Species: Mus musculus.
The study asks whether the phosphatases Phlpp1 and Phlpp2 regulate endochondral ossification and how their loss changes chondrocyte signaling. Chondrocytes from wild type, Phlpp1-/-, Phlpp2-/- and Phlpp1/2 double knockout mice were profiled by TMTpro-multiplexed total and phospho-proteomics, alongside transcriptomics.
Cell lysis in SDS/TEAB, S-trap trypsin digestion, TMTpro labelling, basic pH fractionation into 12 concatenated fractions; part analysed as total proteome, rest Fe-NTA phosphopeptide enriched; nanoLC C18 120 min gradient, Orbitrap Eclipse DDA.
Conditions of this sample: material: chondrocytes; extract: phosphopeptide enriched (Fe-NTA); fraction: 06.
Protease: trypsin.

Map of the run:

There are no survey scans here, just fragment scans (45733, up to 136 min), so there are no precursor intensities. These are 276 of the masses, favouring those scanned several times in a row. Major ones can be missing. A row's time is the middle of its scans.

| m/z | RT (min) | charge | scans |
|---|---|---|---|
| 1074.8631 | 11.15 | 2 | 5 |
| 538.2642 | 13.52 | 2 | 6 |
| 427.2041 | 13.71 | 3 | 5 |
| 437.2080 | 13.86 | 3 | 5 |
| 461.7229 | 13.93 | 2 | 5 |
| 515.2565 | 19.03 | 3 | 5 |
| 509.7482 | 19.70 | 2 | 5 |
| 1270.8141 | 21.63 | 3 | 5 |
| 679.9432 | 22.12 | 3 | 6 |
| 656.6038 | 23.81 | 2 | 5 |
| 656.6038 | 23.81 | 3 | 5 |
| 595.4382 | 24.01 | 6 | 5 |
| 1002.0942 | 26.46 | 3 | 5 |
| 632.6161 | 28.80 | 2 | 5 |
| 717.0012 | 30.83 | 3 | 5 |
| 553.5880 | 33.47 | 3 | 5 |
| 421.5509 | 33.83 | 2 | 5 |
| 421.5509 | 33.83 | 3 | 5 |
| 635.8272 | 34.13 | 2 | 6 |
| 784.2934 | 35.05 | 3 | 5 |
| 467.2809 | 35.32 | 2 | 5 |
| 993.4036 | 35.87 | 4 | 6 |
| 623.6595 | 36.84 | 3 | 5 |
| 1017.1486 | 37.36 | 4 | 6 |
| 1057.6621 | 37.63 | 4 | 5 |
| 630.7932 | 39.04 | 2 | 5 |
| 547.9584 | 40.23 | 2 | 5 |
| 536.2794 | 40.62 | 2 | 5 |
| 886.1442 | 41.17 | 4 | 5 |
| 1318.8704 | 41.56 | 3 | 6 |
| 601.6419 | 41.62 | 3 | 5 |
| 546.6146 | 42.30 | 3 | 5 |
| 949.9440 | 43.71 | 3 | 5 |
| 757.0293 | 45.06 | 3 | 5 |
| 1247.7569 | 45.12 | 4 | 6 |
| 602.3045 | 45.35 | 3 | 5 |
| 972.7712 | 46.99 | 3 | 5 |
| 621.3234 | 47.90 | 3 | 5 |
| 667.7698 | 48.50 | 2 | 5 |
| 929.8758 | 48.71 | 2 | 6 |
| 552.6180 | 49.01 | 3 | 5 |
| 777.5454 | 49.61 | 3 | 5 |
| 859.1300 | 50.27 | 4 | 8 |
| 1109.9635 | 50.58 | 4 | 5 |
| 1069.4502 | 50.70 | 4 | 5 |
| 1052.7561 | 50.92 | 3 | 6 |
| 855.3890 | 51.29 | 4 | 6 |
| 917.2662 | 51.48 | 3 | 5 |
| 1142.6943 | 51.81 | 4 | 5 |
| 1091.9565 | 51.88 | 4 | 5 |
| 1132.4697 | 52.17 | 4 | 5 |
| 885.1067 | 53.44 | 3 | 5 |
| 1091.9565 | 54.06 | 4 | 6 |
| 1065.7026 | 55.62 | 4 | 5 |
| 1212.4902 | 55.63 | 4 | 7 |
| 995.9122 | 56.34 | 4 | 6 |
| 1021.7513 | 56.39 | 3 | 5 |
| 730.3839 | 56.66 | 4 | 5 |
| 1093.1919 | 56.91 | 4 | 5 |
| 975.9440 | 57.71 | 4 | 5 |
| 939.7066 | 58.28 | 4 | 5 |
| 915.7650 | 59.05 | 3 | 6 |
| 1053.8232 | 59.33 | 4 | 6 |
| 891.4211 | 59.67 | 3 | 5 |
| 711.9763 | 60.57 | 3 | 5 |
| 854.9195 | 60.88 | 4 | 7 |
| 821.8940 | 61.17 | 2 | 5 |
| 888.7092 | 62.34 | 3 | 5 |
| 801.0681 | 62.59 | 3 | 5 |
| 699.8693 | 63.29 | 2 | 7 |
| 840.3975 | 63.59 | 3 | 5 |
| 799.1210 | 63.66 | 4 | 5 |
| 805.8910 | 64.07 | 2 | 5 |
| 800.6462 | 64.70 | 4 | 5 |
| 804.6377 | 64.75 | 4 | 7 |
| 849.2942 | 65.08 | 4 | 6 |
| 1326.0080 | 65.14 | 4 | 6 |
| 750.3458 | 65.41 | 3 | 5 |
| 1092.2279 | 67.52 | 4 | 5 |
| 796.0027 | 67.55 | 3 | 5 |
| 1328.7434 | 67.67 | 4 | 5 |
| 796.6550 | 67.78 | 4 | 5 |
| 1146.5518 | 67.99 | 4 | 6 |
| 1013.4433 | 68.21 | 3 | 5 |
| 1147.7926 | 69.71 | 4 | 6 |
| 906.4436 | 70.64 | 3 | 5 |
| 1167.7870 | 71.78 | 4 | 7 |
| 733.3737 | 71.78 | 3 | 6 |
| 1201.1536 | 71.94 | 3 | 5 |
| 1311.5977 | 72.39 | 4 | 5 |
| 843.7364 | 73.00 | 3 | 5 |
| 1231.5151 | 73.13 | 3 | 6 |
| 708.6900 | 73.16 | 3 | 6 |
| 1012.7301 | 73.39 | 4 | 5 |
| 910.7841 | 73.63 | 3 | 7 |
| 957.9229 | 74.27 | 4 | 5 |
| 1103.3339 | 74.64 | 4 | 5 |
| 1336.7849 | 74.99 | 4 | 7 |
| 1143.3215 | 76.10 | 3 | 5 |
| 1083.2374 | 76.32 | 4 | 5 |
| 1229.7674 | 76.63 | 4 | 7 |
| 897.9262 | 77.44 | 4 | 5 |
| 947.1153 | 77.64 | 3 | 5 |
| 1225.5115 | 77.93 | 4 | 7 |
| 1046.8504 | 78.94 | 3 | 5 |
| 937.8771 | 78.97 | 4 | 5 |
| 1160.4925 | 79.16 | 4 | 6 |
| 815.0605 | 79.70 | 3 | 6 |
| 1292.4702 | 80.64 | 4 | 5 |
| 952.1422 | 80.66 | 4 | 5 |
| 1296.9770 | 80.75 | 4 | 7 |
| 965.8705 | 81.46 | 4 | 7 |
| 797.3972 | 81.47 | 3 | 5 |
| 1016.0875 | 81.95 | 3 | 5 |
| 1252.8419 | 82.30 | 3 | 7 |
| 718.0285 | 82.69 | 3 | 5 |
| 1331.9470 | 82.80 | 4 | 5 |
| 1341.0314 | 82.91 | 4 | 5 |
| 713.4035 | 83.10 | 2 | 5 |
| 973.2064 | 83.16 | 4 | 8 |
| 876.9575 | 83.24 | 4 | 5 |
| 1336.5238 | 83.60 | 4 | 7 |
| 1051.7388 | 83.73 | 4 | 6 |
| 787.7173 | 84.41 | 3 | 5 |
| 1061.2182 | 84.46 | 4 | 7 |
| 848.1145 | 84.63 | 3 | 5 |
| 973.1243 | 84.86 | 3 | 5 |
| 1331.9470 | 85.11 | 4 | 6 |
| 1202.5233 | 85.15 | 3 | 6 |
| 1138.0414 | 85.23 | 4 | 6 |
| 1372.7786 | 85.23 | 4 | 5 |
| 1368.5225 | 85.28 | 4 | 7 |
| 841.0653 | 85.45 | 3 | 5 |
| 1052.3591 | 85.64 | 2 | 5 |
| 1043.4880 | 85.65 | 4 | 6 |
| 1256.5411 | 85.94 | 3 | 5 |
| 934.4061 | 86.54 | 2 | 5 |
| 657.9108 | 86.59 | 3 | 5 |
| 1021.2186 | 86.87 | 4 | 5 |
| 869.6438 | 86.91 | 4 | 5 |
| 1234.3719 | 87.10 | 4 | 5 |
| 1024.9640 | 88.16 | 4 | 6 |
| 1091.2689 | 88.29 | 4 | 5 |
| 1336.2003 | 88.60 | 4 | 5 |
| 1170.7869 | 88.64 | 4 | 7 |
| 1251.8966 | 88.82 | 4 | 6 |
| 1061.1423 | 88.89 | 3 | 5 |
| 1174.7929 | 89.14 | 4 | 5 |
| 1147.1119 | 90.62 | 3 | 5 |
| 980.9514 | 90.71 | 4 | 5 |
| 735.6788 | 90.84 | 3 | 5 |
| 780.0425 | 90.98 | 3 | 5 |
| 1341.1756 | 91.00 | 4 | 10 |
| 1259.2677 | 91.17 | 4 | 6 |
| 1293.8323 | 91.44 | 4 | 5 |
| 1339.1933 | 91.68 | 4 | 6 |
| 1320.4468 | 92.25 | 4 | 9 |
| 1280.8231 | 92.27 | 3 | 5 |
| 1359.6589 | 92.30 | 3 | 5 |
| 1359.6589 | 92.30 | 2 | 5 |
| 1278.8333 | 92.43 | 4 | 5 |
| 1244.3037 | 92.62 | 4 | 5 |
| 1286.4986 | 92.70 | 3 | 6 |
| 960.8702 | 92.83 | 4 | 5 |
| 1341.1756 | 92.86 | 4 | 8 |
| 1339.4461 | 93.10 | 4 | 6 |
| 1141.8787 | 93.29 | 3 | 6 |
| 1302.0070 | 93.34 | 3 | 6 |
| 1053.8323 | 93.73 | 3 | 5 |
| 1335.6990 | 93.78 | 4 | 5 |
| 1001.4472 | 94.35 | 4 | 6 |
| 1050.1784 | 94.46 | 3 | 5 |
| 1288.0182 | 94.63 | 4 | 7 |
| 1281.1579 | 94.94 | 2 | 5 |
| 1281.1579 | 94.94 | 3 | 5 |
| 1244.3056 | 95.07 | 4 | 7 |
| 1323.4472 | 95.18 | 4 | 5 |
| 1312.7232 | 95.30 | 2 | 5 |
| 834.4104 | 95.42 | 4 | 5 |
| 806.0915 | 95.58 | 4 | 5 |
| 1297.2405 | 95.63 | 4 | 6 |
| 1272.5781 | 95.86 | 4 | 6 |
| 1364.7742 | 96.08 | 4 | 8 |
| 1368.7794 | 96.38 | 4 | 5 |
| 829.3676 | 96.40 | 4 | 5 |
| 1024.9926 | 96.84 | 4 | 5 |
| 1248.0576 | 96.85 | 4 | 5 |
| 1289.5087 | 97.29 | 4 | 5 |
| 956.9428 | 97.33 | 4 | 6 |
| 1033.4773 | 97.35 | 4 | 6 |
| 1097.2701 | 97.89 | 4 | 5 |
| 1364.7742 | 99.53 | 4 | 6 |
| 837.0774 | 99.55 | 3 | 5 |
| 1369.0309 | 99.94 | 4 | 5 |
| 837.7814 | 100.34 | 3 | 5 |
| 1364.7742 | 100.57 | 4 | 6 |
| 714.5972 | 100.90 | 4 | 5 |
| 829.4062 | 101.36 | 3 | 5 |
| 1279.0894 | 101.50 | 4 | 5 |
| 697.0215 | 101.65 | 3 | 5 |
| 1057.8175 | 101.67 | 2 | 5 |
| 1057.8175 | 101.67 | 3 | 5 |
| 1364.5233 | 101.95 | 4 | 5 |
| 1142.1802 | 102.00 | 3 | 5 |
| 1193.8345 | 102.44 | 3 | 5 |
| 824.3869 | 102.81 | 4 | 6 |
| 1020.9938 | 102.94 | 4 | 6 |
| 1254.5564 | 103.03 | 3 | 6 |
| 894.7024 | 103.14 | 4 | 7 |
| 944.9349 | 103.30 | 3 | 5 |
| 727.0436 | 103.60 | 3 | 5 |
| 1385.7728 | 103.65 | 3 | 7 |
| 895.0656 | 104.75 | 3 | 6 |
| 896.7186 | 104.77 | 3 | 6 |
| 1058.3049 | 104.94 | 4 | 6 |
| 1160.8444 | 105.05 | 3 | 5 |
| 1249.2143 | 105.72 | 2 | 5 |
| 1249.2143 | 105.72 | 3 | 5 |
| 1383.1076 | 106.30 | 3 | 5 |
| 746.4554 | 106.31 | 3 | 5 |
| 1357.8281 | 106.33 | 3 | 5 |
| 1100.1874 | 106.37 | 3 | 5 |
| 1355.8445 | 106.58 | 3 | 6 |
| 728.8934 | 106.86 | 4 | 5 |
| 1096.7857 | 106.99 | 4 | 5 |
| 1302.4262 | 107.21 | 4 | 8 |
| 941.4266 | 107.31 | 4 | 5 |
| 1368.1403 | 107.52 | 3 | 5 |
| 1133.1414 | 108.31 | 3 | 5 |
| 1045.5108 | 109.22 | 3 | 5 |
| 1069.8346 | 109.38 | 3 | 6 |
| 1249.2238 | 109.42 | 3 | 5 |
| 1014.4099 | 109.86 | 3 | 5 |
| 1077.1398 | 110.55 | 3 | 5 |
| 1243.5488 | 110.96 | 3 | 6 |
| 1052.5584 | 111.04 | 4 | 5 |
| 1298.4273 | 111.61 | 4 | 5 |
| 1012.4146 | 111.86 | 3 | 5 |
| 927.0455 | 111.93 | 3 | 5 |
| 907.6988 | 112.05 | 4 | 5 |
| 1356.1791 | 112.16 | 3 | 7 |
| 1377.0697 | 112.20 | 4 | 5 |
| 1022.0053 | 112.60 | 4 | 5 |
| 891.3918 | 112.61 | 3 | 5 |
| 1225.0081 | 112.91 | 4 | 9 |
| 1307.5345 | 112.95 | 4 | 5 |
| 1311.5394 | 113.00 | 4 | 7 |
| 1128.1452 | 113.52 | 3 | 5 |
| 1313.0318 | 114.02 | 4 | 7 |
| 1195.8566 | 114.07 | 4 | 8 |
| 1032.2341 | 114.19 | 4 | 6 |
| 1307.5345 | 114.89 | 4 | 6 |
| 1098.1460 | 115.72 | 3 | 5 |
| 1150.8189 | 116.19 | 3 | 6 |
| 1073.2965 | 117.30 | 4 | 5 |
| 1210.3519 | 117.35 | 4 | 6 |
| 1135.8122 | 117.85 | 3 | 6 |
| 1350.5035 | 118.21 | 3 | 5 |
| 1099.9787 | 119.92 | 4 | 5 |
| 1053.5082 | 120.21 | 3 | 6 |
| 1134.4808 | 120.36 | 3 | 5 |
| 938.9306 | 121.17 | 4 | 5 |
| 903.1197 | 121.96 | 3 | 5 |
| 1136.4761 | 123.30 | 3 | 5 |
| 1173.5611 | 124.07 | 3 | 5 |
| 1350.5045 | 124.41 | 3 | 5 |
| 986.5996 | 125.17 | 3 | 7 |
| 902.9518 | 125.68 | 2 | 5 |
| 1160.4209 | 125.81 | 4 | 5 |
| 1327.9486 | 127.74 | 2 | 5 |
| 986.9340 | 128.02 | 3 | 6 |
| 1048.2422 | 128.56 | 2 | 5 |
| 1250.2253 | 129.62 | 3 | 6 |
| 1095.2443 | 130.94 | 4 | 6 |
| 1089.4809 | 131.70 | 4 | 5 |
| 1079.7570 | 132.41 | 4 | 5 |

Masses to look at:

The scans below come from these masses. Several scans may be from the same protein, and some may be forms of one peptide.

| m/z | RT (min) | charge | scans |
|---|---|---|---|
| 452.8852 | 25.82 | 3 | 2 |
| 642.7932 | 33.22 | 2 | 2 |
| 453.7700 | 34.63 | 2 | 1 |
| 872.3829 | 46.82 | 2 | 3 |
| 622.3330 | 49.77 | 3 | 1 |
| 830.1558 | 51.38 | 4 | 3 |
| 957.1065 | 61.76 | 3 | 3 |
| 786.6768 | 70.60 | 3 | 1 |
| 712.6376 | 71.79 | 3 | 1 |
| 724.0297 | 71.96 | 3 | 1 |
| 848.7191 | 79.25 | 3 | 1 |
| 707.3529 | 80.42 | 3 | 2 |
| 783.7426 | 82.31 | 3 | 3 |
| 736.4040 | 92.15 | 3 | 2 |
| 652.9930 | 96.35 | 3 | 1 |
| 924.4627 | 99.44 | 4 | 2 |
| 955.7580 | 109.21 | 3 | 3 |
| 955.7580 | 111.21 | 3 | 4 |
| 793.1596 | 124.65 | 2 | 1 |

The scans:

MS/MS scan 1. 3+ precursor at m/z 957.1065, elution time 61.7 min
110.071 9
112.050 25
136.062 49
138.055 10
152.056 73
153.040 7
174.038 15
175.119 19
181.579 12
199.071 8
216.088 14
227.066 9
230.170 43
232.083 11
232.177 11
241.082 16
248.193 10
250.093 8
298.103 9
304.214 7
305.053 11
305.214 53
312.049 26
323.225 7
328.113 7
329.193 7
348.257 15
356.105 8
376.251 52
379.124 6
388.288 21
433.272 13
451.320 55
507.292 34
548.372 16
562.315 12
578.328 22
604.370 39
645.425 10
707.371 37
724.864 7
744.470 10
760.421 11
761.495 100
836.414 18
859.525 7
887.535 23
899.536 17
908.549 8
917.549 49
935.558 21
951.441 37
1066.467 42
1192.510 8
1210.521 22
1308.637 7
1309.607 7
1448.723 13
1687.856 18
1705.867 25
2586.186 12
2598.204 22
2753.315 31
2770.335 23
Leading candidate: (tmtpro)-AMAEEDN(deam)GS(ph)IGEETDSSPGRK(tmtpro) (confidence 0.90)
Marked peaks:
  304.214 y2 2+
  305.214 whole tag
  348.257 a1
  376.251 b1
  451.320 y1
  507.292 b2
  578.328 b3
  707.371 b4
  724.864 y11-H2O 2+
  744.470 y4-NH3
  761.495 y4
  836.414 b5
  917.549 y6-H2O
  935.558 y6
  951.441 b6
  1066.467 b7
  1192.510 b9-H3PO4
  1448.723 y11-H2O
  1705.867 y14-H3PO4

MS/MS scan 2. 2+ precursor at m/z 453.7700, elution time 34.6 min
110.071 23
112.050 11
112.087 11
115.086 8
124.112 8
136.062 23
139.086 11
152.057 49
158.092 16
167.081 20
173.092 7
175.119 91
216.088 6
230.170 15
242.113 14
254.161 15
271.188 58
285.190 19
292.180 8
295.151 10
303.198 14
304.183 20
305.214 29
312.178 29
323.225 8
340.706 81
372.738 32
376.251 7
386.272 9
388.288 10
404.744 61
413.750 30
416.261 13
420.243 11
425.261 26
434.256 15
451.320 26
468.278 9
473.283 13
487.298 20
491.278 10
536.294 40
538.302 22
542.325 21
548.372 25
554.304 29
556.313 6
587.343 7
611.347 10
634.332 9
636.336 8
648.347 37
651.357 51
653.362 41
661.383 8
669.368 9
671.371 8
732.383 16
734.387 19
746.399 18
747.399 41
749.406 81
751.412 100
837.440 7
Leading candidate: no reliable match

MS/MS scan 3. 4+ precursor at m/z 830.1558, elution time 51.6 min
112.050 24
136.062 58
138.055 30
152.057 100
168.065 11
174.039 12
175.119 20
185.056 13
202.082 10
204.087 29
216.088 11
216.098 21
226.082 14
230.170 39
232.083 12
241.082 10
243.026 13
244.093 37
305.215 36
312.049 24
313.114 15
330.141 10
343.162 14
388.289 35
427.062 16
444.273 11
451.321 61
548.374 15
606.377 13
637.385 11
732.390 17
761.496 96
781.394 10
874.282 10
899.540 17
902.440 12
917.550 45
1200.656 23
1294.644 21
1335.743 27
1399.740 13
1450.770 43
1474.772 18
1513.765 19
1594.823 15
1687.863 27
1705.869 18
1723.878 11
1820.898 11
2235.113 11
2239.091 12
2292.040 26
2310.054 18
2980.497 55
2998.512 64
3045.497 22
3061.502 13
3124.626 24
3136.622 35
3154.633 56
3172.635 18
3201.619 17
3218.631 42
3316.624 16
Compared with scan 1, this peptide measures about 448.30 Da heavier. Shared peaks include that scan's y1 and y4. Shifted by that mass: scan 1's b6 to 1399.740 (b7 here).
Leading candidate: (tmtpro)-K(tmtpro)AM(ox)AEEDN(deam)GSIGEETDS(ph)SPGRK(tmtpro) (confidence 0.60)
Marked peaks:
  305.215 whole tag
  451.321 y1
  761.496 y4
  902.440 y14 2+
  917.550 y6-H3PO4
  1335.743 b7-CH4SO
  1399.740 b7
  1450.770 b8-CH4SO
  1594.823 b10-CH4SO
  1705.869 y14-H3PO4
  1820.898 y15-H3PO4
  2239.091 b16-CH4SO

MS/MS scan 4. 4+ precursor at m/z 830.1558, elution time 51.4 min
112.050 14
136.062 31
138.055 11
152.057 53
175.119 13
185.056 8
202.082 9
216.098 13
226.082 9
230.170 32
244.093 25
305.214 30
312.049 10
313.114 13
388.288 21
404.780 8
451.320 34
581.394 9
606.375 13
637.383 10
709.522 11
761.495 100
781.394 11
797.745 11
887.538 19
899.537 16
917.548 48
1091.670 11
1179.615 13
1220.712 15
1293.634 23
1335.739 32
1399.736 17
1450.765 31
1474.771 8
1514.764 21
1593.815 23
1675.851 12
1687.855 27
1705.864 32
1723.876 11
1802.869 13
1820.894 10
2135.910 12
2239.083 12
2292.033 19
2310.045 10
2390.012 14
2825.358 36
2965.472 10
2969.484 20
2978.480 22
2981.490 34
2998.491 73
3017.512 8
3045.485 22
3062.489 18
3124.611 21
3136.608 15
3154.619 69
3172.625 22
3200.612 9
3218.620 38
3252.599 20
Leading candidate: (tmtpro)-K(tmtpro)AM(ox)AEEDN(deam)GS(ph)IGEETDSSPGRK(tmtpro) (confidence 0.45)
Marked peaks:
  305.214 whole tag
  404.780 b2 2+
  451.320 y1
  709.522 a1
  761.495 y4
  917.548 y6-H2O
  1091.670 b5-CH4SO
  1220.712 b6-CH4SO
  1335.739 b7-CH4SO
  1399.736 b7
  1450.765 b8-CH4SO
  1514.764 b8
  1705.864 y14-H3PO4
  1820.894 y15-H3PO4

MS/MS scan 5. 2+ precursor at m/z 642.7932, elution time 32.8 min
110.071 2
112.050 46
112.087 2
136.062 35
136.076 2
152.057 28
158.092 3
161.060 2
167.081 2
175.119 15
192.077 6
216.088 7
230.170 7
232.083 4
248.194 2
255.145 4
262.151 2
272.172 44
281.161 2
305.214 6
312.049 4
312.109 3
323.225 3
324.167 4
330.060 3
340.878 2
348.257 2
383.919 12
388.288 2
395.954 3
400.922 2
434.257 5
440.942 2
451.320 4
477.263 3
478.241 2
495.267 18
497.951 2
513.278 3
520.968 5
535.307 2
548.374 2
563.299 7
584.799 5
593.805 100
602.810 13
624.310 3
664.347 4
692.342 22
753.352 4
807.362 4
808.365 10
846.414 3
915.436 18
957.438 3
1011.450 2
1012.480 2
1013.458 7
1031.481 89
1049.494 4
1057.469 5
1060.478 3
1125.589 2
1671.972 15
Leading candidate: (tmtpro)-EEEPGS(ph)PR (confidence 0.99)
Marked peaks:
  112.087 R-NH3 immonium
  158.092 y1-NH3
  175.119 y1
  255.145 y2-NH3
  272.172 y2
  305.214 whole tag
  434.257 b1
  495.267 y5-H3PO4
  535.307 a2
  563.299 b2
  593.805 p-H3PO4 2+
  624.310 y6-H3PO4
  664.347 a3
  692.342 b3
  753.352 y7-H3PO4
  846.414 b5
  915.436 b6-H3PO4

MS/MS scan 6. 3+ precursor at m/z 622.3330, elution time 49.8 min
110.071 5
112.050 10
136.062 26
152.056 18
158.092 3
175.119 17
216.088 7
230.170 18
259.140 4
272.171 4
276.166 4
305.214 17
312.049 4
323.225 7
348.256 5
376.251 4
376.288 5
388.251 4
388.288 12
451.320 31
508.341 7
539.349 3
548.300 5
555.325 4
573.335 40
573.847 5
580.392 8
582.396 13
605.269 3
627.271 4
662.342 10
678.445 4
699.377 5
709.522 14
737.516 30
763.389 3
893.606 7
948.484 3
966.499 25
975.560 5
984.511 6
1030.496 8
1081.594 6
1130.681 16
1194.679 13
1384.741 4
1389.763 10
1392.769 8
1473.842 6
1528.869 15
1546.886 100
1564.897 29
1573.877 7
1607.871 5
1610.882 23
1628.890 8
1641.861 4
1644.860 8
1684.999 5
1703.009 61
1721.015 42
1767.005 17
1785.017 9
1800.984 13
Leading candidate: (tmtpro)-K(tmtpro)PSM(ox)GS(ph)PSLTR (confidence 0.98)
Marked peaks:
  158.092 y1-NH3
  175.119 y1
  259.140 y2-NH3
  276.166 y2
  305.214 whole tag
  555.325 y5-H2O
  573.335 y5
  699.377 y7-H3PO4
  709.522 a1
  737.516 b1
  893.606 a3
  1030.496 y10-H3PO4
  1194.679 b6-H3PO4

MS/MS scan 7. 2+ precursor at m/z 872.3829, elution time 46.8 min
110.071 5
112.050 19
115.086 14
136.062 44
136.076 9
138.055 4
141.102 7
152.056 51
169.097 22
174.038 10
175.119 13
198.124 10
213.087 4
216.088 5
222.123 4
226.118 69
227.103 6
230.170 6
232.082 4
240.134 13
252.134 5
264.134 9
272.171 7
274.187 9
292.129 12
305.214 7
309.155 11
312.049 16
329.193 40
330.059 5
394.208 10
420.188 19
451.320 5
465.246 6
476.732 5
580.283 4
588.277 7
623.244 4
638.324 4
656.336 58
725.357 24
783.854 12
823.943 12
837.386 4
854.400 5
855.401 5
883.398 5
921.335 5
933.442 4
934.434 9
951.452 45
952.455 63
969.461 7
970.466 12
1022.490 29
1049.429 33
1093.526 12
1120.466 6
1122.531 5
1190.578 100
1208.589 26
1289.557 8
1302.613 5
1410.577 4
Leading candidate: (ac)-STPQPAAPES(ph)PTEGPR (confidence 0.99)
Marked peaks:
  175.119 y1
  213.087 b2-H2O
  240.134 internal PAA
  272.171 y2
  329.193 y3
  394.208 internal PQPA
  465.246 internal PQPAA
  638.324 y6-H2O
  656.336 y6
  725.357 y7-H3PO4
  854.400 y8-H3PO4
  855.401 y8-H3PO4 isotope
  951.452 y9-H3PO4
  1022.490 y10-H3PO4
  1049.429 y9
  1093.526 y11-H3PO4
  1120.466 y10
  1190.578 y12-H3PO4

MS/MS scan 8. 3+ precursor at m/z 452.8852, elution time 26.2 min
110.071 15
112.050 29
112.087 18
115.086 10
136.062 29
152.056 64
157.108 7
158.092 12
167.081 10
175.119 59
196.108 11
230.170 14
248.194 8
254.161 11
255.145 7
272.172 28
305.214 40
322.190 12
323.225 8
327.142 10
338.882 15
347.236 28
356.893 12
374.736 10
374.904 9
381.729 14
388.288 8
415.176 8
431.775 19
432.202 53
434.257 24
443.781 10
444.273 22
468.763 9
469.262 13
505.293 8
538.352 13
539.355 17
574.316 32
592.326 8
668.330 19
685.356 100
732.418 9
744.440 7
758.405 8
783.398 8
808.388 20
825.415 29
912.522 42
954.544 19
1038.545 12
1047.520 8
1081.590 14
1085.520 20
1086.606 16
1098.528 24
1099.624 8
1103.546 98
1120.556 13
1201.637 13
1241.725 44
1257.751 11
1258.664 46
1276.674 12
Leading candidate: (tmtpro)-EAS(ph)PRPC(cam)R (confidence 0.90); or (tmtpro)-EAS(ph)PRC(cam)PR (confidence 0.05)
The peaks leave doubt about the order of one residue pair.
Marked peaks for the leading candidate:
  112.087 R-NH3 immonium
  157.108 y1-H2O
  158.092 y1-NH3
  175.119 y1
  305.214 whole tag
  415.176 y3-NH3
  432.202 y3
  434.257 b1
  505.293 b2
  574.316 b3-H3PO4
  668.330 y5-NH3
  685.356 y5
  825.415 y7-H3PO4

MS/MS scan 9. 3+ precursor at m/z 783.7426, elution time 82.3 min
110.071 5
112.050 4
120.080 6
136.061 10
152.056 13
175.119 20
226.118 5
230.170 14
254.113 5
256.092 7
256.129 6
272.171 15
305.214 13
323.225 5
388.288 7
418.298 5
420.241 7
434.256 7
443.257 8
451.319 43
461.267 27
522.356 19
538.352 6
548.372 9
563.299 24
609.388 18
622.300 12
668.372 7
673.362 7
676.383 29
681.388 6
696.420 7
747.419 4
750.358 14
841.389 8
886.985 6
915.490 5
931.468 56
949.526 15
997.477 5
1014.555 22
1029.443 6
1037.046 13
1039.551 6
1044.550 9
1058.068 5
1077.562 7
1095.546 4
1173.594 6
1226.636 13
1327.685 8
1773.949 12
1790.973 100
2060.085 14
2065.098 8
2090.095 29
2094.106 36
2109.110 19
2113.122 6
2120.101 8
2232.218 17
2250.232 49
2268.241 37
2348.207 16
Leading candidate: (tmtpro)-SS(ph)PPLRTPDVLESSGPAVR (confidence 0.75); or (tmtpro)-S(ph)SPPLRTPDVLESSGPAVR (confidence 0.10)
Positional isomers that this scan does not fully resolve.
Marked peaks for the leading candidate:
  175.119 y1
  226.118 internal GPA
  305.214 whole tag
  461.267 b2-H3PO4
  673.362 y7
  886.985 y17-H2O 2+
  915.490 y9
  1014.555 y10
  1226.636 y12
  1327.685 y13
  1773.949 y17-NH3
  1790.973 y17

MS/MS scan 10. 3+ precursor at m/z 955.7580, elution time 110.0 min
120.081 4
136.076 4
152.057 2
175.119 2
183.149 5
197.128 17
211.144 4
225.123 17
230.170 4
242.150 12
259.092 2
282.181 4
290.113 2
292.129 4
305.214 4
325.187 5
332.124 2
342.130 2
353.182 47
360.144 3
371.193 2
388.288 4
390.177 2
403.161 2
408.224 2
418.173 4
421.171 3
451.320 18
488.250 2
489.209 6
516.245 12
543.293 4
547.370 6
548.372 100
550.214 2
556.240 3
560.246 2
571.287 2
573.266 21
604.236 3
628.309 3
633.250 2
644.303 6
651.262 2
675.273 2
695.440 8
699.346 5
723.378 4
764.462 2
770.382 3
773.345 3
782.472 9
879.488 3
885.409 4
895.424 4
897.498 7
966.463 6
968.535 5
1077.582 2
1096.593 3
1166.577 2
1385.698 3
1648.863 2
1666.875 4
Leading candidate: (ac)-S(ph)LQYGAEETPLAGS(ph)YGAADSFPK(tmtpro) (confidence 0.80); or (ac)-S(ph)LQYGAEET(ph)PLAGSYGAADSFPK(tmtpro) (confidence 0.20)
Positional isomers that this scan does not fully resolve.
Marked peaks for the leading candidate:
  120.081 F immonium
  136.076 Y immonium
  183.149 internal PL-CO
  211.144 internal PL
  225.123 b2-H3PO4
  242.150 internal LQ
  259.092 internal EE
  282.181 internal PLA
  292.129 internal QY
  305.214 whole tag
  353.182 b3-H3PO4
  421.171 internal YGAE
  451.320 y1
  516.245 b4-H3PO4
  548.372 y2
  573.266 b5-H3PO4
  644.303 b6-H3PO4
  695.440 y3
  764.462 y4-H2O
  773.345 b7-H3PO4
  782.472 y4
  879.488 y5-H2O
  897.498 y5
  968.535 y6
  1096.593 y8
  1385.698 y11-H3PO4
  1666.875 y14-H3PO4

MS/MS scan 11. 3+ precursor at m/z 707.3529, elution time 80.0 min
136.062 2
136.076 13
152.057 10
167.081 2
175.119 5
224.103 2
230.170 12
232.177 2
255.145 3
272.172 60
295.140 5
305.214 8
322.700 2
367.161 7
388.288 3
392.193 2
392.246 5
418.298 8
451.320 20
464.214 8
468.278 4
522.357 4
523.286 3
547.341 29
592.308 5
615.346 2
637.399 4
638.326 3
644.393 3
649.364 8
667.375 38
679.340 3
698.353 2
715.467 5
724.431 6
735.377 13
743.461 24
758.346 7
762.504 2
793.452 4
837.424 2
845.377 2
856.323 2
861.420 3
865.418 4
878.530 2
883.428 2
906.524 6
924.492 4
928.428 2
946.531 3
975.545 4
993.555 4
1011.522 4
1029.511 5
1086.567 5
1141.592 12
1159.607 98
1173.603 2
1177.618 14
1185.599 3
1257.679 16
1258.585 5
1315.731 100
Leading candidate: (tmtpro)-LEPVYSPAGS(ph)PPPGDPR (confidence 0.98)
Marked peaks:
  136.076 Y immonium
  175.119 y1
  255.145 y2-NH3
  272.172 y2
  305.214 whole tag
  367.161 internal PPGD
  418.298 b1
  464.214 internal PPPGD
  547.341 b2
  638.326 y6
  644.393 b3
  715.467 a4
  735.377 y7
  743.461 b4
  861.420 y9-H3PO4
  878.530 a5
  906.524 b5
  975.545 b6-H2O
  993.555 b6
  1029.511 y11-H3PO4

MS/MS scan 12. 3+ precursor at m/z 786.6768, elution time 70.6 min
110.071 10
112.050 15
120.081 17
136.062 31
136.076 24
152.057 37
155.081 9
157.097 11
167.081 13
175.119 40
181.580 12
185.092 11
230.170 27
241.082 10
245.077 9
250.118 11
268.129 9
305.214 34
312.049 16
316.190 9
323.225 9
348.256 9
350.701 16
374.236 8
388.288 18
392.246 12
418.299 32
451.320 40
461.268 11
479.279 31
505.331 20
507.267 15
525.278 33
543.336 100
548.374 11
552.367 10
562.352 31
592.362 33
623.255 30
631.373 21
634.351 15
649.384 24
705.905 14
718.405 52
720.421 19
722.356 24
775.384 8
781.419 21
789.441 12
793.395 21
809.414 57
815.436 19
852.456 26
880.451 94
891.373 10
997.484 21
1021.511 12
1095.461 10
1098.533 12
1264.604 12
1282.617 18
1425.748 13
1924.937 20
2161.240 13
Leading candidate: (tmtpro)-LSGSC(cam)APSTGFAS(ph)QPS(ph)SPR (confidence 0.50); or (tmtpro)-LSGSC(cam)APSTGFAS(ph)QPSS(ph)PR (confidence 0.45)
Positional isomers that this scan does not fully resolve.
Marked peaks for the leading candidate:
  120.081 F immonium
  175.119 y1
  305.214 whole tag
  418.299 b1
  505.331 b2
  525.278 y5-H3PO4
  562.352 b3
  623.255 y5
  631.373 b4-H2O
  649.384 b4
  781.419 a5
  809.414 b5
  852.456 a6
  880.451 b6
  891.373 y8-H3PO4
  1095.461 y10-H3PO4

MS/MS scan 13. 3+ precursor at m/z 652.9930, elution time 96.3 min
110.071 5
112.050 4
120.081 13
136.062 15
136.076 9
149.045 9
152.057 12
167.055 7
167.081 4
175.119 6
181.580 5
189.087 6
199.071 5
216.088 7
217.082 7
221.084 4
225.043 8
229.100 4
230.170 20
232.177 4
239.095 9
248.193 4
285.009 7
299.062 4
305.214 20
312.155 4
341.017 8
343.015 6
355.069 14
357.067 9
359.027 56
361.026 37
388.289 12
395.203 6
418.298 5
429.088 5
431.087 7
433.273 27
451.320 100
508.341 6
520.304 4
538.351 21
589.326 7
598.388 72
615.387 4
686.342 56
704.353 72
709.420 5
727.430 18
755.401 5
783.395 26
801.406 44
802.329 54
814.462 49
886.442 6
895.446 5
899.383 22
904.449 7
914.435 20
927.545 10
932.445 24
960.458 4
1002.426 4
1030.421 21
Leading candidate: (tmtpro)-QSS(ph)DPMLSEFK(tmtpro) (confidence 0.95)
Marked peaks:
  120.081 F immonium
  189.087 internal SE-CO
  199.071 internal SE-H2O
  217.082 internal SE
  229.100 internal PM
  305.214 whole tag
  433.273 b1
  451.320 y1
  520.304 b2
  589.326 b3-H3PO4
  598.388 y2
  704.353 b4-H3PO4
  709.420 y3-H2O
  727.430 y3
  801.406 b5-H3PO4
  802.329 b4
  814.462 y4
  899.383 b5
  927.545 y5
  932.445 b6-H3PO4
  1002.426 a6
  1030.421 b6

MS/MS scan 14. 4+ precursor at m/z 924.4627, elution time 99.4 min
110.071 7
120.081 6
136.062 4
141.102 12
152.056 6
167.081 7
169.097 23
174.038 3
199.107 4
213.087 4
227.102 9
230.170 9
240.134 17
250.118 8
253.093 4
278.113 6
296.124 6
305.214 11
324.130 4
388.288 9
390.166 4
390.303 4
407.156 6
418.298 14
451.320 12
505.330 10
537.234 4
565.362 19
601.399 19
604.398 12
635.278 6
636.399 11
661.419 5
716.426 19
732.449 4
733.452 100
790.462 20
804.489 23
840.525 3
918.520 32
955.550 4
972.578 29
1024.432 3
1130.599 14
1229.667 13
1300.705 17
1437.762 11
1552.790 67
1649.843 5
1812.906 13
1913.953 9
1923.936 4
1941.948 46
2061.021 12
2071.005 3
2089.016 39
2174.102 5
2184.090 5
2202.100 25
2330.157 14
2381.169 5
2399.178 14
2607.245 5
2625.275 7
Leading candidate: (tmtpro)-LSVGEQPDVAHDPYEFLQS(ph)PEPAAPAK(tmtpro)N (confidence 0.99)
Marked peaks:
  110.071 H immonium
  120.081 F immonium
  141.102 internal PA-CO
  169.097 internal PA
  199.107 internal PE-CO
  213.087 internal PD
  227.102 internal PE
  240.134 internal PAA
  253.093 internal HD
  305.214 whole tag
  324.130 internal AHD
  390.166 internal PYE
  390.303 a1
  418.298 b1
  505.330 b2
  537.234 internal PYEF
  565.362 y2
  601.399 internal PAK(tmtpro)
  604.398 b3
  635.278 internal PDVAHD
  636.399 y3
  661.419 b4
  716.426 y4-NH3
  733.452 y4
  790.462 b5
  804.489 y5
  840.525 internal PAAPAK(tmtpro)
  918.520 b6
  955.550 y7-NH3
  972.578 y7
  1130.599 b8
  1229.667 b9
  1300.705 b10
  1437.762 b11
  1552.790 b12
  1649.843 b13
  1812.906 b14
  1913.953 a15
  1923.936 b15-H2O
  1941.948 b15
  2061.021 a16
  2071.005 b16-H2O
  2089.016 b16
  2174.102 a17
  2184.090 b17-H2O
  2202.100 b17
  2330.157 b18
  2399.178 b19-H3PO4
  2625.275 b21-H3PO4

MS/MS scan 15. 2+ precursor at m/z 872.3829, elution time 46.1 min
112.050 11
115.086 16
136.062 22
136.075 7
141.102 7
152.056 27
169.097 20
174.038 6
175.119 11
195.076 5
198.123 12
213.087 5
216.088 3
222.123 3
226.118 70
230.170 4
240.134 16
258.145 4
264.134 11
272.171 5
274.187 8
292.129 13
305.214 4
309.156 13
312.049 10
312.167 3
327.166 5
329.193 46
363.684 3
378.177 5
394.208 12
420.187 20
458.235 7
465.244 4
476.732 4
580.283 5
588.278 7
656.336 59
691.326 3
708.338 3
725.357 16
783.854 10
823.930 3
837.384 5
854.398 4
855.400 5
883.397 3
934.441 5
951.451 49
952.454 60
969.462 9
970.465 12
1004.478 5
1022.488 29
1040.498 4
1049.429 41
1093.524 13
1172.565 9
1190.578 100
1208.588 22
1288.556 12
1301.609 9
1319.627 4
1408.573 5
The same precursor as scan 7. Recurring here: scan 7's y1, y2, y3, y6 and y9.
Leading candidate: (ac)-STPQPAAPES(ph)PTEGPR (confidence 0.99)
Marked peaks:
  141.102 internal PA-CO
  169.097 internal PA
  175.119 y1
  198.123 internal PQ-CO
  213.087 b2-H2O
  226.118 internal PQ
  240.134 internal PAA
  272.171 y2
  309.156 internal TPQ-H2O
  312.167 y3-NH3
  327.166 internal TPQ
  329.193 y3
  394.208 internal PQPA
  458.235 y4
  465.244 internal PQPAA
  656.336 y6
  725.357 y7-H3PO4
  854.398 y8-H3PO4
  951.451 y9-H3PO4
  1022.488 y10-H3PO4
  1049.429 y9
  1093.524 y11-H3PO4
  1190.578 y12-H3PO4
  1288.556 y12

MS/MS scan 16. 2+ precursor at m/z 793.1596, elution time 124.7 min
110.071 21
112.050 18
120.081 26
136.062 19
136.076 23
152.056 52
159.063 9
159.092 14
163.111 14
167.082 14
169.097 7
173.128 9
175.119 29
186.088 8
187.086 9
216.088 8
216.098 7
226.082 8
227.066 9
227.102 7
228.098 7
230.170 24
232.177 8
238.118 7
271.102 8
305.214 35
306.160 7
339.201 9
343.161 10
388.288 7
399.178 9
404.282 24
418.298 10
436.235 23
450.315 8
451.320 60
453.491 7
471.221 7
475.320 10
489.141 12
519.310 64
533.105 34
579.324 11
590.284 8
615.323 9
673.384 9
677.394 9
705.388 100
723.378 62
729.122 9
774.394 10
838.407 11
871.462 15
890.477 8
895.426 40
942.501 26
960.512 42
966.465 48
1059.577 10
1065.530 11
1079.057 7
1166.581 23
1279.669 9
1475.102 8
Leading candidate: not identified

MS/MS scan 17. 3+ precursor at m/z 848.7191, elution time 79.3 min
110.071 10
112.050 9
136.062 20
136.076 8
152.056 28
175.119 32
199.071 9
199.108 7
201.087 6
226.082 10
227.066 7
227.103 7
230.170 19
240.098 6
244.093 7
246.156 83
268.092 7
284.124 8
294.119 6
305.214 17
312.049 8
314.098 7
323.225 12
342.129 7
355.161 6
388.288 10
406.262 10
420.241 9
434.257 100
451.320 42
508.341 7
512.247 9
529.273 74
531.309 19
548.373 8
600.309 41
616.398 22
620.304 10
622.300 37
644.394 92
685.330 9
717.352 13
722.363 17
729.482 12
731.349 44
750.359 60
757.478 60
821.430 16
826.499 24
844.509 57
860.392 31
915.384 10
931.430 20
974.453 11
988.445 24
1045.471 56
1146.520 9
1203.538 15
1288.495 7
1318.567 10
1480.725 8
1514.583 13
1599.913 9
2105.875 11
Leading candidate: (tmtpro)-EPLLSSS(ph)ENGTGGAEMAPADAR (confidence 0.45); or (tmtpro)-EPLLSS(ph)SENGTGGAEMAPADAR (confidence 0.45)
Positional isomers that this scan does not fully resolve.
Marked peaks for the leading candidate:
  175.119 y1
  201.087 internal AE
  226.082 internal EN-H2O
  244.093 internal EN
  246.156 y2
  284.124 internal PAD
  305.214 whole tag
  355.161 internal APAD
  406.262 a1
  434.257 b1
  512.247 y5-NH3
  529.273 y5
  531.309 b2
  600.309 y6
  616.398 a3
  644.394 b3
  729.482 a4
  731.349 y7
  757.478 b4
  826.499 b5-H2O
  844.509 b5
  860.392 y8
  931.430 y9
  988.445 y10
  1045.471 y11
  1146.520 y12
  1203.538 y13

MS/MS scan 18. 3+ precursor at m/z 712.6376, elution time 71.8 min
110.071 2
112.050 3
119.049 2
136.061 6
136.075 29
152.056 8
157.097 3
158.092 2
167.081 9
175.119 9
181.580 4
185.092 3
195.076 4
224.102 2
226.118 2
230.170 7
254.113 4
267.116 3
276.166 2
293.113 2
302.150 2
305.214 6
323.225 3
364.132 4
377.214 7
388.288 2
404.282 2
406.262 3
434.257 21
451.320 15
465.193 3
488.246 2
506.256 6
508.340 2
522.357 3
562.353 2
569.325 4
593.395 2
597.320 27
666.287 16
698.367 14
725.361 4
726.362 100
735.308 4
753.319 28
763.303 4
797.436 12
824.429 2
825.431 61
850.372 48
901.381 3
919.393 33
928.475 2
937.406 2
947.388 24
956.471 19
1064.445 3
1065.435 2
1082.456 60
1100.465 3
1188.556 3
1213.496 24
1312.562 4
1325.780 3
Leading candidate: (tmtpro)-EYEVMYS(ph)PSC(cam)ETTR (confidence 0.99)
Marked peaks:
  136.075 Y immonium
  157.097 internal PS-CO
  158.092 y1-NH3
  167.081 internal PS-H2O
  175.119 y1
  185.092 internal PS
  276.166 y2
  293.113 internal YE
  305.214 whole tag
  377.214 y3
  406.262 a1
  434.257 b1
  488.246 y4-H2O
  506.256 y4
  569.325 a2
  597.320 b2
  666.287 y5
  698.367 a3
  726.362 b3
  735.308 y6-H2O
  753.319 y6
  797.436 a4
  825.431 b4
  850.372 y7
  919.393 y8-H3PO4
  928.475 a5
  956.471 b5
  1082.456 y9-H3PO4
  1188.556 b7-H3PO4
  1213.496 y10-H3PO4
  1312.562 y11-H3PO4

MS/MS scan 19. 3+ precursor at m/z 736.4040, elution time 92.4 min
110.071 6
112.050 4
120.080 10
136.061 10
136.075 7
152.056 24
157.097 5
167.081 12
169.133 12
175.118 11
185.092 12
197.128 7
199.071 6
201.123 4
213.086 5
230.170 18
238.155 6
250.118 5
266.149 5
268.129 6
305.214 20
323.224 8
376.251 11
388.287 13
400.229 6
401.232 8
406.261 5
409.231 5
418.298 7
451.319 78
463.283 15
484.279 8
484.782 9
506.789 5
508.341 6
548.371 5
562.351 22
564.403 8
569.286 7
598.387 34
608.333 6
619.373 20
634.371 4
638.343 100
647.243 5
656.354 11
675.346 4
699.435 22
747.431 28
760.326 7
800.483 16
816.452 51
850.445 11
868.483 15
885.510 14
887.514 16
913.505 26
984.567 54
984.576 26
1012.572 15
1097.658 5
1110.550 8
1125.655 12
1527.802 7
Leading candidate: (tmtpro)-ASVGQS(ph)PVLPSTTFK(tmtpro) (confidence 0.99)
Marked peaks:
  120.080 F immonium
  157.097 internal VG
  167.081 internal PS-H2O
  169.133 internal PV-CO
  185.092 internal PS
  197.128 internal PV
  305.214 whole tag
  376.251 b1
  451.319 y1
  463.283 b2
  562.351 b3
  598.387 y2
  619.373 b4
  699.435 y3
  747.431 b5
  800.483 y4
  816.452 b6-H3PO4
  887.514 y5
  913.505 b7-H3PO4
  984.567 y6
  1012.572 b8-H3PO4
  1097.658 y7
  1110.550 b8
  1125.655 b9-H3PO4

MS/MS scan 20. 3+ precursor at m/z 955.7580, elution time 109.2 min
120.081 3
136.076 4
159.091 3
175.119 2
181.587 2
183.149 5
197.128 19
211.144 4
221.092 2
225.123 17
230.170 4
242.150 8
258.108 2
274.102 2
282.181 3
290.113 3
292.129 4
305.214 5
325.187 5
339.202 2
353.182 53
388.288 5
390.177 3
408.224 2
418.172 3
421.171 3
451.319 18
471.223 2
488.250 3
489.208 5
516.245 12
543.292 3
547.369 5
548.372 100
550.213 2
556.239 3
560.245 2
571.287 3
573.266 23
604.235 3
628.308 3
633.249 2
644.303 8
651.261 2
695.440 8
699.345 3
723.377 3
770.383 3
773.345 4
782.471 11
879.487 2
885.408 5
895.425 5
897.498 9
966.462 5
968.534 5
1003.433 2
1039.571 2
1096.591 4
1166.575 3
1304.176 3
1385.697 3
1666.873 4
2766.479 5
Leading candidate: (ac)-S(ph)LQYGAEETPLAGS(ph)YGAADSFPK(tmtpro) (confidence 0.95)
Marked peaks:
  120.081 F immonium
  136.076 Y immonium
  183.149 internal PL-CO
  211.144 internal PL
  221.092 internal YG
  225.123 b2-H3PO4
  242.150 internal LQ
  258.108 internal GAE
  274.102 internal ADS
  282.181 internal PLA
  292.129 internal QY
  305.214 whole tag
  339.202 internal PLAG
  353.182 b3-H3PO4
  421.171 internal YGAE
  451.319 y1
  516.245 b4-H3PO4
  548.372 y2
  573.266 b5-H3PO4
  644.303 b6-H3PO4
  695.440 y3
  773.345 b7-H3PO4
  782.471 y4
  879.487 y5-H2O
  897.498 y5
  968.534 y6
  1003.433 b9-H3PO4
  1039.571 y7
  1096.591 y8
  1385.697 y11-H3PO4
  1666.873 y14-H3PO4

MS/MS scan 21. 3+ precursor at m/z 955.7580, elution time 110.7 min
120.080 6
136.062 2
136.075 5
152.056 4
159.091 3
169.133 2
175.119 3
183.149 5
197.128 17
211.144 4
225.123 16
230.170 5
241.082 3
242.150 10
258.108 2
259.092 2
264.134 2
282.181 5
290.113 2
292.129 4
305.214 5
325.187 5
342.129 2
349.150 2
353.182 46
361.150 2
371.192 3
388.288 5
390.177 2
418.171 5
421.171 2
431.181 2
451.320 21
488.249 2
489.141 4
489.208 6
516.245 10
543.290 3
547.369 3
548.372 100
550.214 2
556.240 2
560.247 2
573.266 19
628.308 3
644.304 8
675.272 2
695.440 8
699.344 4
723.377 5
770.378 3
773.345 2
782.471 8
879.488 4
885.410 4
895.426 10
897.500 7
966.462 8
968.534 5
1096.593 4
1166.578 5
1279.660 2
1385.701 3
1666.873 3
Same precursor as scan 20. The peaks in common include scan 20's y1, y2, y3, y4, y5, y6 and y8.
Leading candidate: (ac)-S(ph)LQYGAEETPLAGS(ph)YGAADSFPK(tmtpro) (confidence 0.70); or (ac)-S(ph)LQYGAEET(ph)PLAGSYGAADSFPK(tmtpro) (confidence 0.30)
Positional isomers that this scan does not fully resolve.
Marked peaks for the leading candidate:
  120.080 F immonium
  136.075 Y immonium
  183.149 internal PL-CO
  211.144 internal PL
  225.123 b2-H3PO4
  241.082 internal EE-H2O
  242.150 internal LQ
  258.108 internal GAE
  259.092 internal EE
  264.134 internal QY-CO
  282.181 internal PLA
  292.129 internal QY
  305.214 whole tag
  349.150 internal QYG
  353.182 b3-H3PO4
  421.171 internal YGAE
  451.320 y1
  516.245 b4-H3PO4
  548.372 y2
  573.266 b5-H3PO4
  644.304 b6-H3PO4
  695.440 y3
  773.345 b7-H3PO4
  782.471 y4
  879.488 y5-H2O
  897.500 y5
  968.534 y6
  1096.593 y8
  1385.701 y11-H3PO4
  1666.873 y14-H3PO4

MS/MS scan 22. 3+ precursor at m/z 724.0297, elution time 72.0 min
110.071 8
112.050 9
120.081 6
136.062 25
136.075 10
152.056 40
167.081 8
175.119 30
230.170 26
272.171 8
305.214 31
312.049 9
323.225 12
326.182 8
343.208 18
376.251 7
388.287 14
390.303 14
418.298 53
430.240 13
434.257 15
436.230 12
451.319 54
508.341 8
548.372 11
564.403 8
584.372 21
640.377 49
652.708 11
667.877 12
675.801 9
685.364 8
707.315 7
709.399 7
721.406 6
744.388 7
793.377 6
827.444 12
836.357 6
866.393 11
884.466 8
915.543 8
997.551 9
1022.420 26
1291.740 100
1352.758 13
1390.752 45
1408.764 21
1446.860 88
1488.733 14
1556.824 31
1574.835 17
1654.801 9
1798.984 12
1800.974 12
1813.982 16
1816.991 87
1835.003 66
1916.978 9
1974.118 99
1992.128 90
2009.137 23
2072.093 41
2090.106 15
Leading candidate: (tmtpro)-LPS(ph)PAQTQRS(ph)PLSPAR (confidence 0.95)
Marked peaks:
  175.119 y1
  305.214 whole tag
  326.182 y3-NH3
  343.208 y3
  390.303 a1
  418.298 b1
  430.240 y4
  584.372 b3-H3PO4
  640.377 y6
  709.399 y7-H3PO4
  1390.752 y13-H3PO4
  1488.733 y13
  1654.801 y15-H3PO4
Probably co-isolated: (tmtpro)-EVSTYIK(tmtpro), charge 2, m/z 724.44; its peaks: y1 451.319, y2 564.403, b4 721.406, b5 884.466, y5 915.543, b6 997.551

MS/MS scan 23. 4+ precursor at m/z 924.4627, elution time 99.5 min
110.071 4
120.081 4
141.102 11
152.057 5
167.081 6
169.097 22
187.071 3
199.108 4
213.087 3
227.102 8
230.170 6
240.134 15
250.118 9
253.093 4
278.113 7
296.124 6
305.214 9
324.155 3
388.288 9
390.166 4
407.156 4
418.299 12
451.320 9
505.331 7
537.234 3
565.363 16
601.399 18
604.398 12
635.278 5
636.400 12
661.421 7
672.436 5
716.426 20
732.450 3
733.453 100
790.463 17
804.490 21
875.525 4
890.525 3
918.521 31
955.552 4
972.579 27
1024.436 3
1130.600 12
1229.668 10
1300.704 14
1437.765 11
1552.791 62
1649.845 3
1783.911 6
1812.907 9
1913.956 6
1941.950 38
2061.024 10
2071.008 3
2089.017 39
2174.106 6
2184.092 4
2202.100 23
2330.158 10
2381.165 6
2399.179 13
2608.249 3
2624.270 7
The same precursor as scan 14 and at about the same time. Shared peaks include that scan's b16, b17, b18, y2, y3, y4, y5 and y7.
Leading candidate: (tmtpro)-LSVGEQPDVAHDPYEFLQS(ph)PEPAAPAK(tmtpro)N (confidence 0.99)
Marked peaks:
  110.071 H immonium
  120.081 F immonium
  141.102 internal PA-CO
  169.097 internal PA
  187.071 internal GE
  199.108 internal PE-CO
  213.087 internal PD
  227.102 internal PE
  240.134 internal PAA
  253.093 internal HD
  305.214 whole tag
  324.155 internal PEP
  390.166 internal PYE
  418.299 b1
  505.331 b2
  537.234 internal PYEF
  565.363 y2
  601.399 internal PAK(tmtpro)
  604.398 b3
  635.278 internal PDVAHD
  636.400 y3
  661.421 b4
  672.436 internal APAK(tmtpro)
  716.426 y4-NH3
  733.453 y4
  790.463 b5
  804.490 y5
  875.525 y6
  890.525 a6
  918.521 b6
  955.552 y7-NH3
  972.579 y7
  1130.600 b8
  1229.668 b9
  1300.704 b10
  1437.765 b11
  1552.791 b12
  1649.845 b13
  1812.907 b14
  1913.956 a15
  1941.950 b15
  2061.024 a16
  2071.008 b16-H2O
  2089.017 b16
  2174.106 a17
  2184.092 b17-H2O
  2202.100 b17
  2330.158 b18
  2399.179 b19-H3PO4

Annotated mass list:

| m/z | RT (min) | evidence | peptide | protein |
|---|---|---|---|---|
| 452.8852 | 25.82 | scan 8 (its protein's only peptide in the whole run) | (tmtpro)-EAS(ph)PRPC(cam)R | Custos (rests on one peptide) |
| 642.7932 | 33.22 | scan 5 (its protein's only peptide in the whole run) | (tmtpro)-EEEPGS(ph)PR | Tusc1 (rests on one peptide) |
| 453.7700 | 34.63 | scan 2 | unknown | - |
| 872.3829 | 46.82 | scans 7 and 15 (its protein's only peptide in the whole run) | (ac)-STPQPAAPES(ph)PTEGPR | Lbhd2 (rests on one peptide) |
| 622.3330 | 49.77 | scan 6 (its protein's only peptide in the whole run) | (tmtpro)-K(tmtpro)PSM(ox)GS(ph)PSLTR | Tulp4 (rests on one peptide) |
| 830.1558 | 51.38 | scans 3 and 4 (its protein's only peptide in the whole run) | (tmtpro)-K(tmtpro)AM(ox)AEEDN(deam)GSIGEETDS(ph)SPGRK(tmtpro) (uncertain) | Stim1, if the peptide is right (rests on one peptide) |
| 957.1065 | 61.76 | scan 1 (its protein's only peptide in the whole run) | (tmtpro)-AMAEEDN(deam)GS(ph)IGEETDSSPGRK(tmtpro) | Stim1 (rests on one peptide) |
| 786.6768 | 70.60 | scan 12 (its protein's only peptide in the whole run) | (tmtpro)-LSGSC(cam)APSTGFAS(ph)QPS(ph)SPR (site uncertain) | Helb (rests on one peptide) |
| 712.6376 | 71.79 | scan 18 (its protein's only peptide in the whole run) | (tmtpro)-EYEVMYS(ph)PSC(cam)ETTR | Larp4 (rests on one peptide) |
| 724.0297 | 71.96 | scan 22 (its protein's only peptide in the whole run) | (tmtpro)-LPS(ph)PAQTQRS(ph)PLSPAR | Micall2 (rests on one peptide) |
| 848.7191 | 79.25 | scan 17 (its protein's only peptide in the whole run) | (tmtpro)-EPLLSSS(ph)ENGTGGAEMAPADAR (site uncertain) | Arhgef1 (rests on one peptide) |
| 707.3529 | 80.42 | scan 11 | (tmtpro)-LEPVYSPAGS(ph)PPPGDPR | Rps6ka4 |
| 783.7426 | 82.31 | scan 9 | (tmtpro)-SS(ph)PPLRTPDVLESSGPAVR (site uncertain) | Rps6ka4 |
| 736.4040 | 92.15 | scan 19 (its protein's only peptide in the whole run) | (tmtpro)-ASVGQS(ph)PVLPSTTFK(tmtpro) | Rprd2 (rests on one peptide) |
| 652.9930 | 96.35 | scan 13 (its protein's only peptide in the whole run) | (tmtpro)-QSS(ph)DPMLSEFK(tmtpro) | Arhgef1 (rests on one peptide) |
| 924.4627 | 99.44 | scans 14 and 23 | (tmtpro)-LSVGEQPDVAHDPYEFLQS(ph)PEPAAPAK(tmtpro)N | Brd9 |
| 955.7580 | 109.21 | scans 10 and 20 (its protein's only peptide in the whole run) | (ac)-S(ph)LQYGAEETPLAGS(ph)YGAADSFPK(tmtpro) | Rragc (rests on one peptide) |
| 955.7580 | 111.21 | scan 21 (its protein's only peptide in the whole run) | (ac)-S(ph)LQYGAEETPLAGS(ph)YGAADSFPK(tmtpro) (site uncertain) | Rragc (rests on one peptide) |
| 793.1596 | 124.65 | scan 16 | unknown | - |

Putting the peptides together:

- Scans 9 and 11: 2 peptides of Ribosomal protein S6 kinase alpha-4 (Rps6ka4, Q9Z2B9). These scans cover residues 338-354 and 681-699 of its 773 residues.
- Scans 13 and 17: 2 peptides of Rho guanine nucleotide exchange factor 1 (Arhgef1, Q61210). These scans cover residues 628-638 and 781-802 of its 920 residues.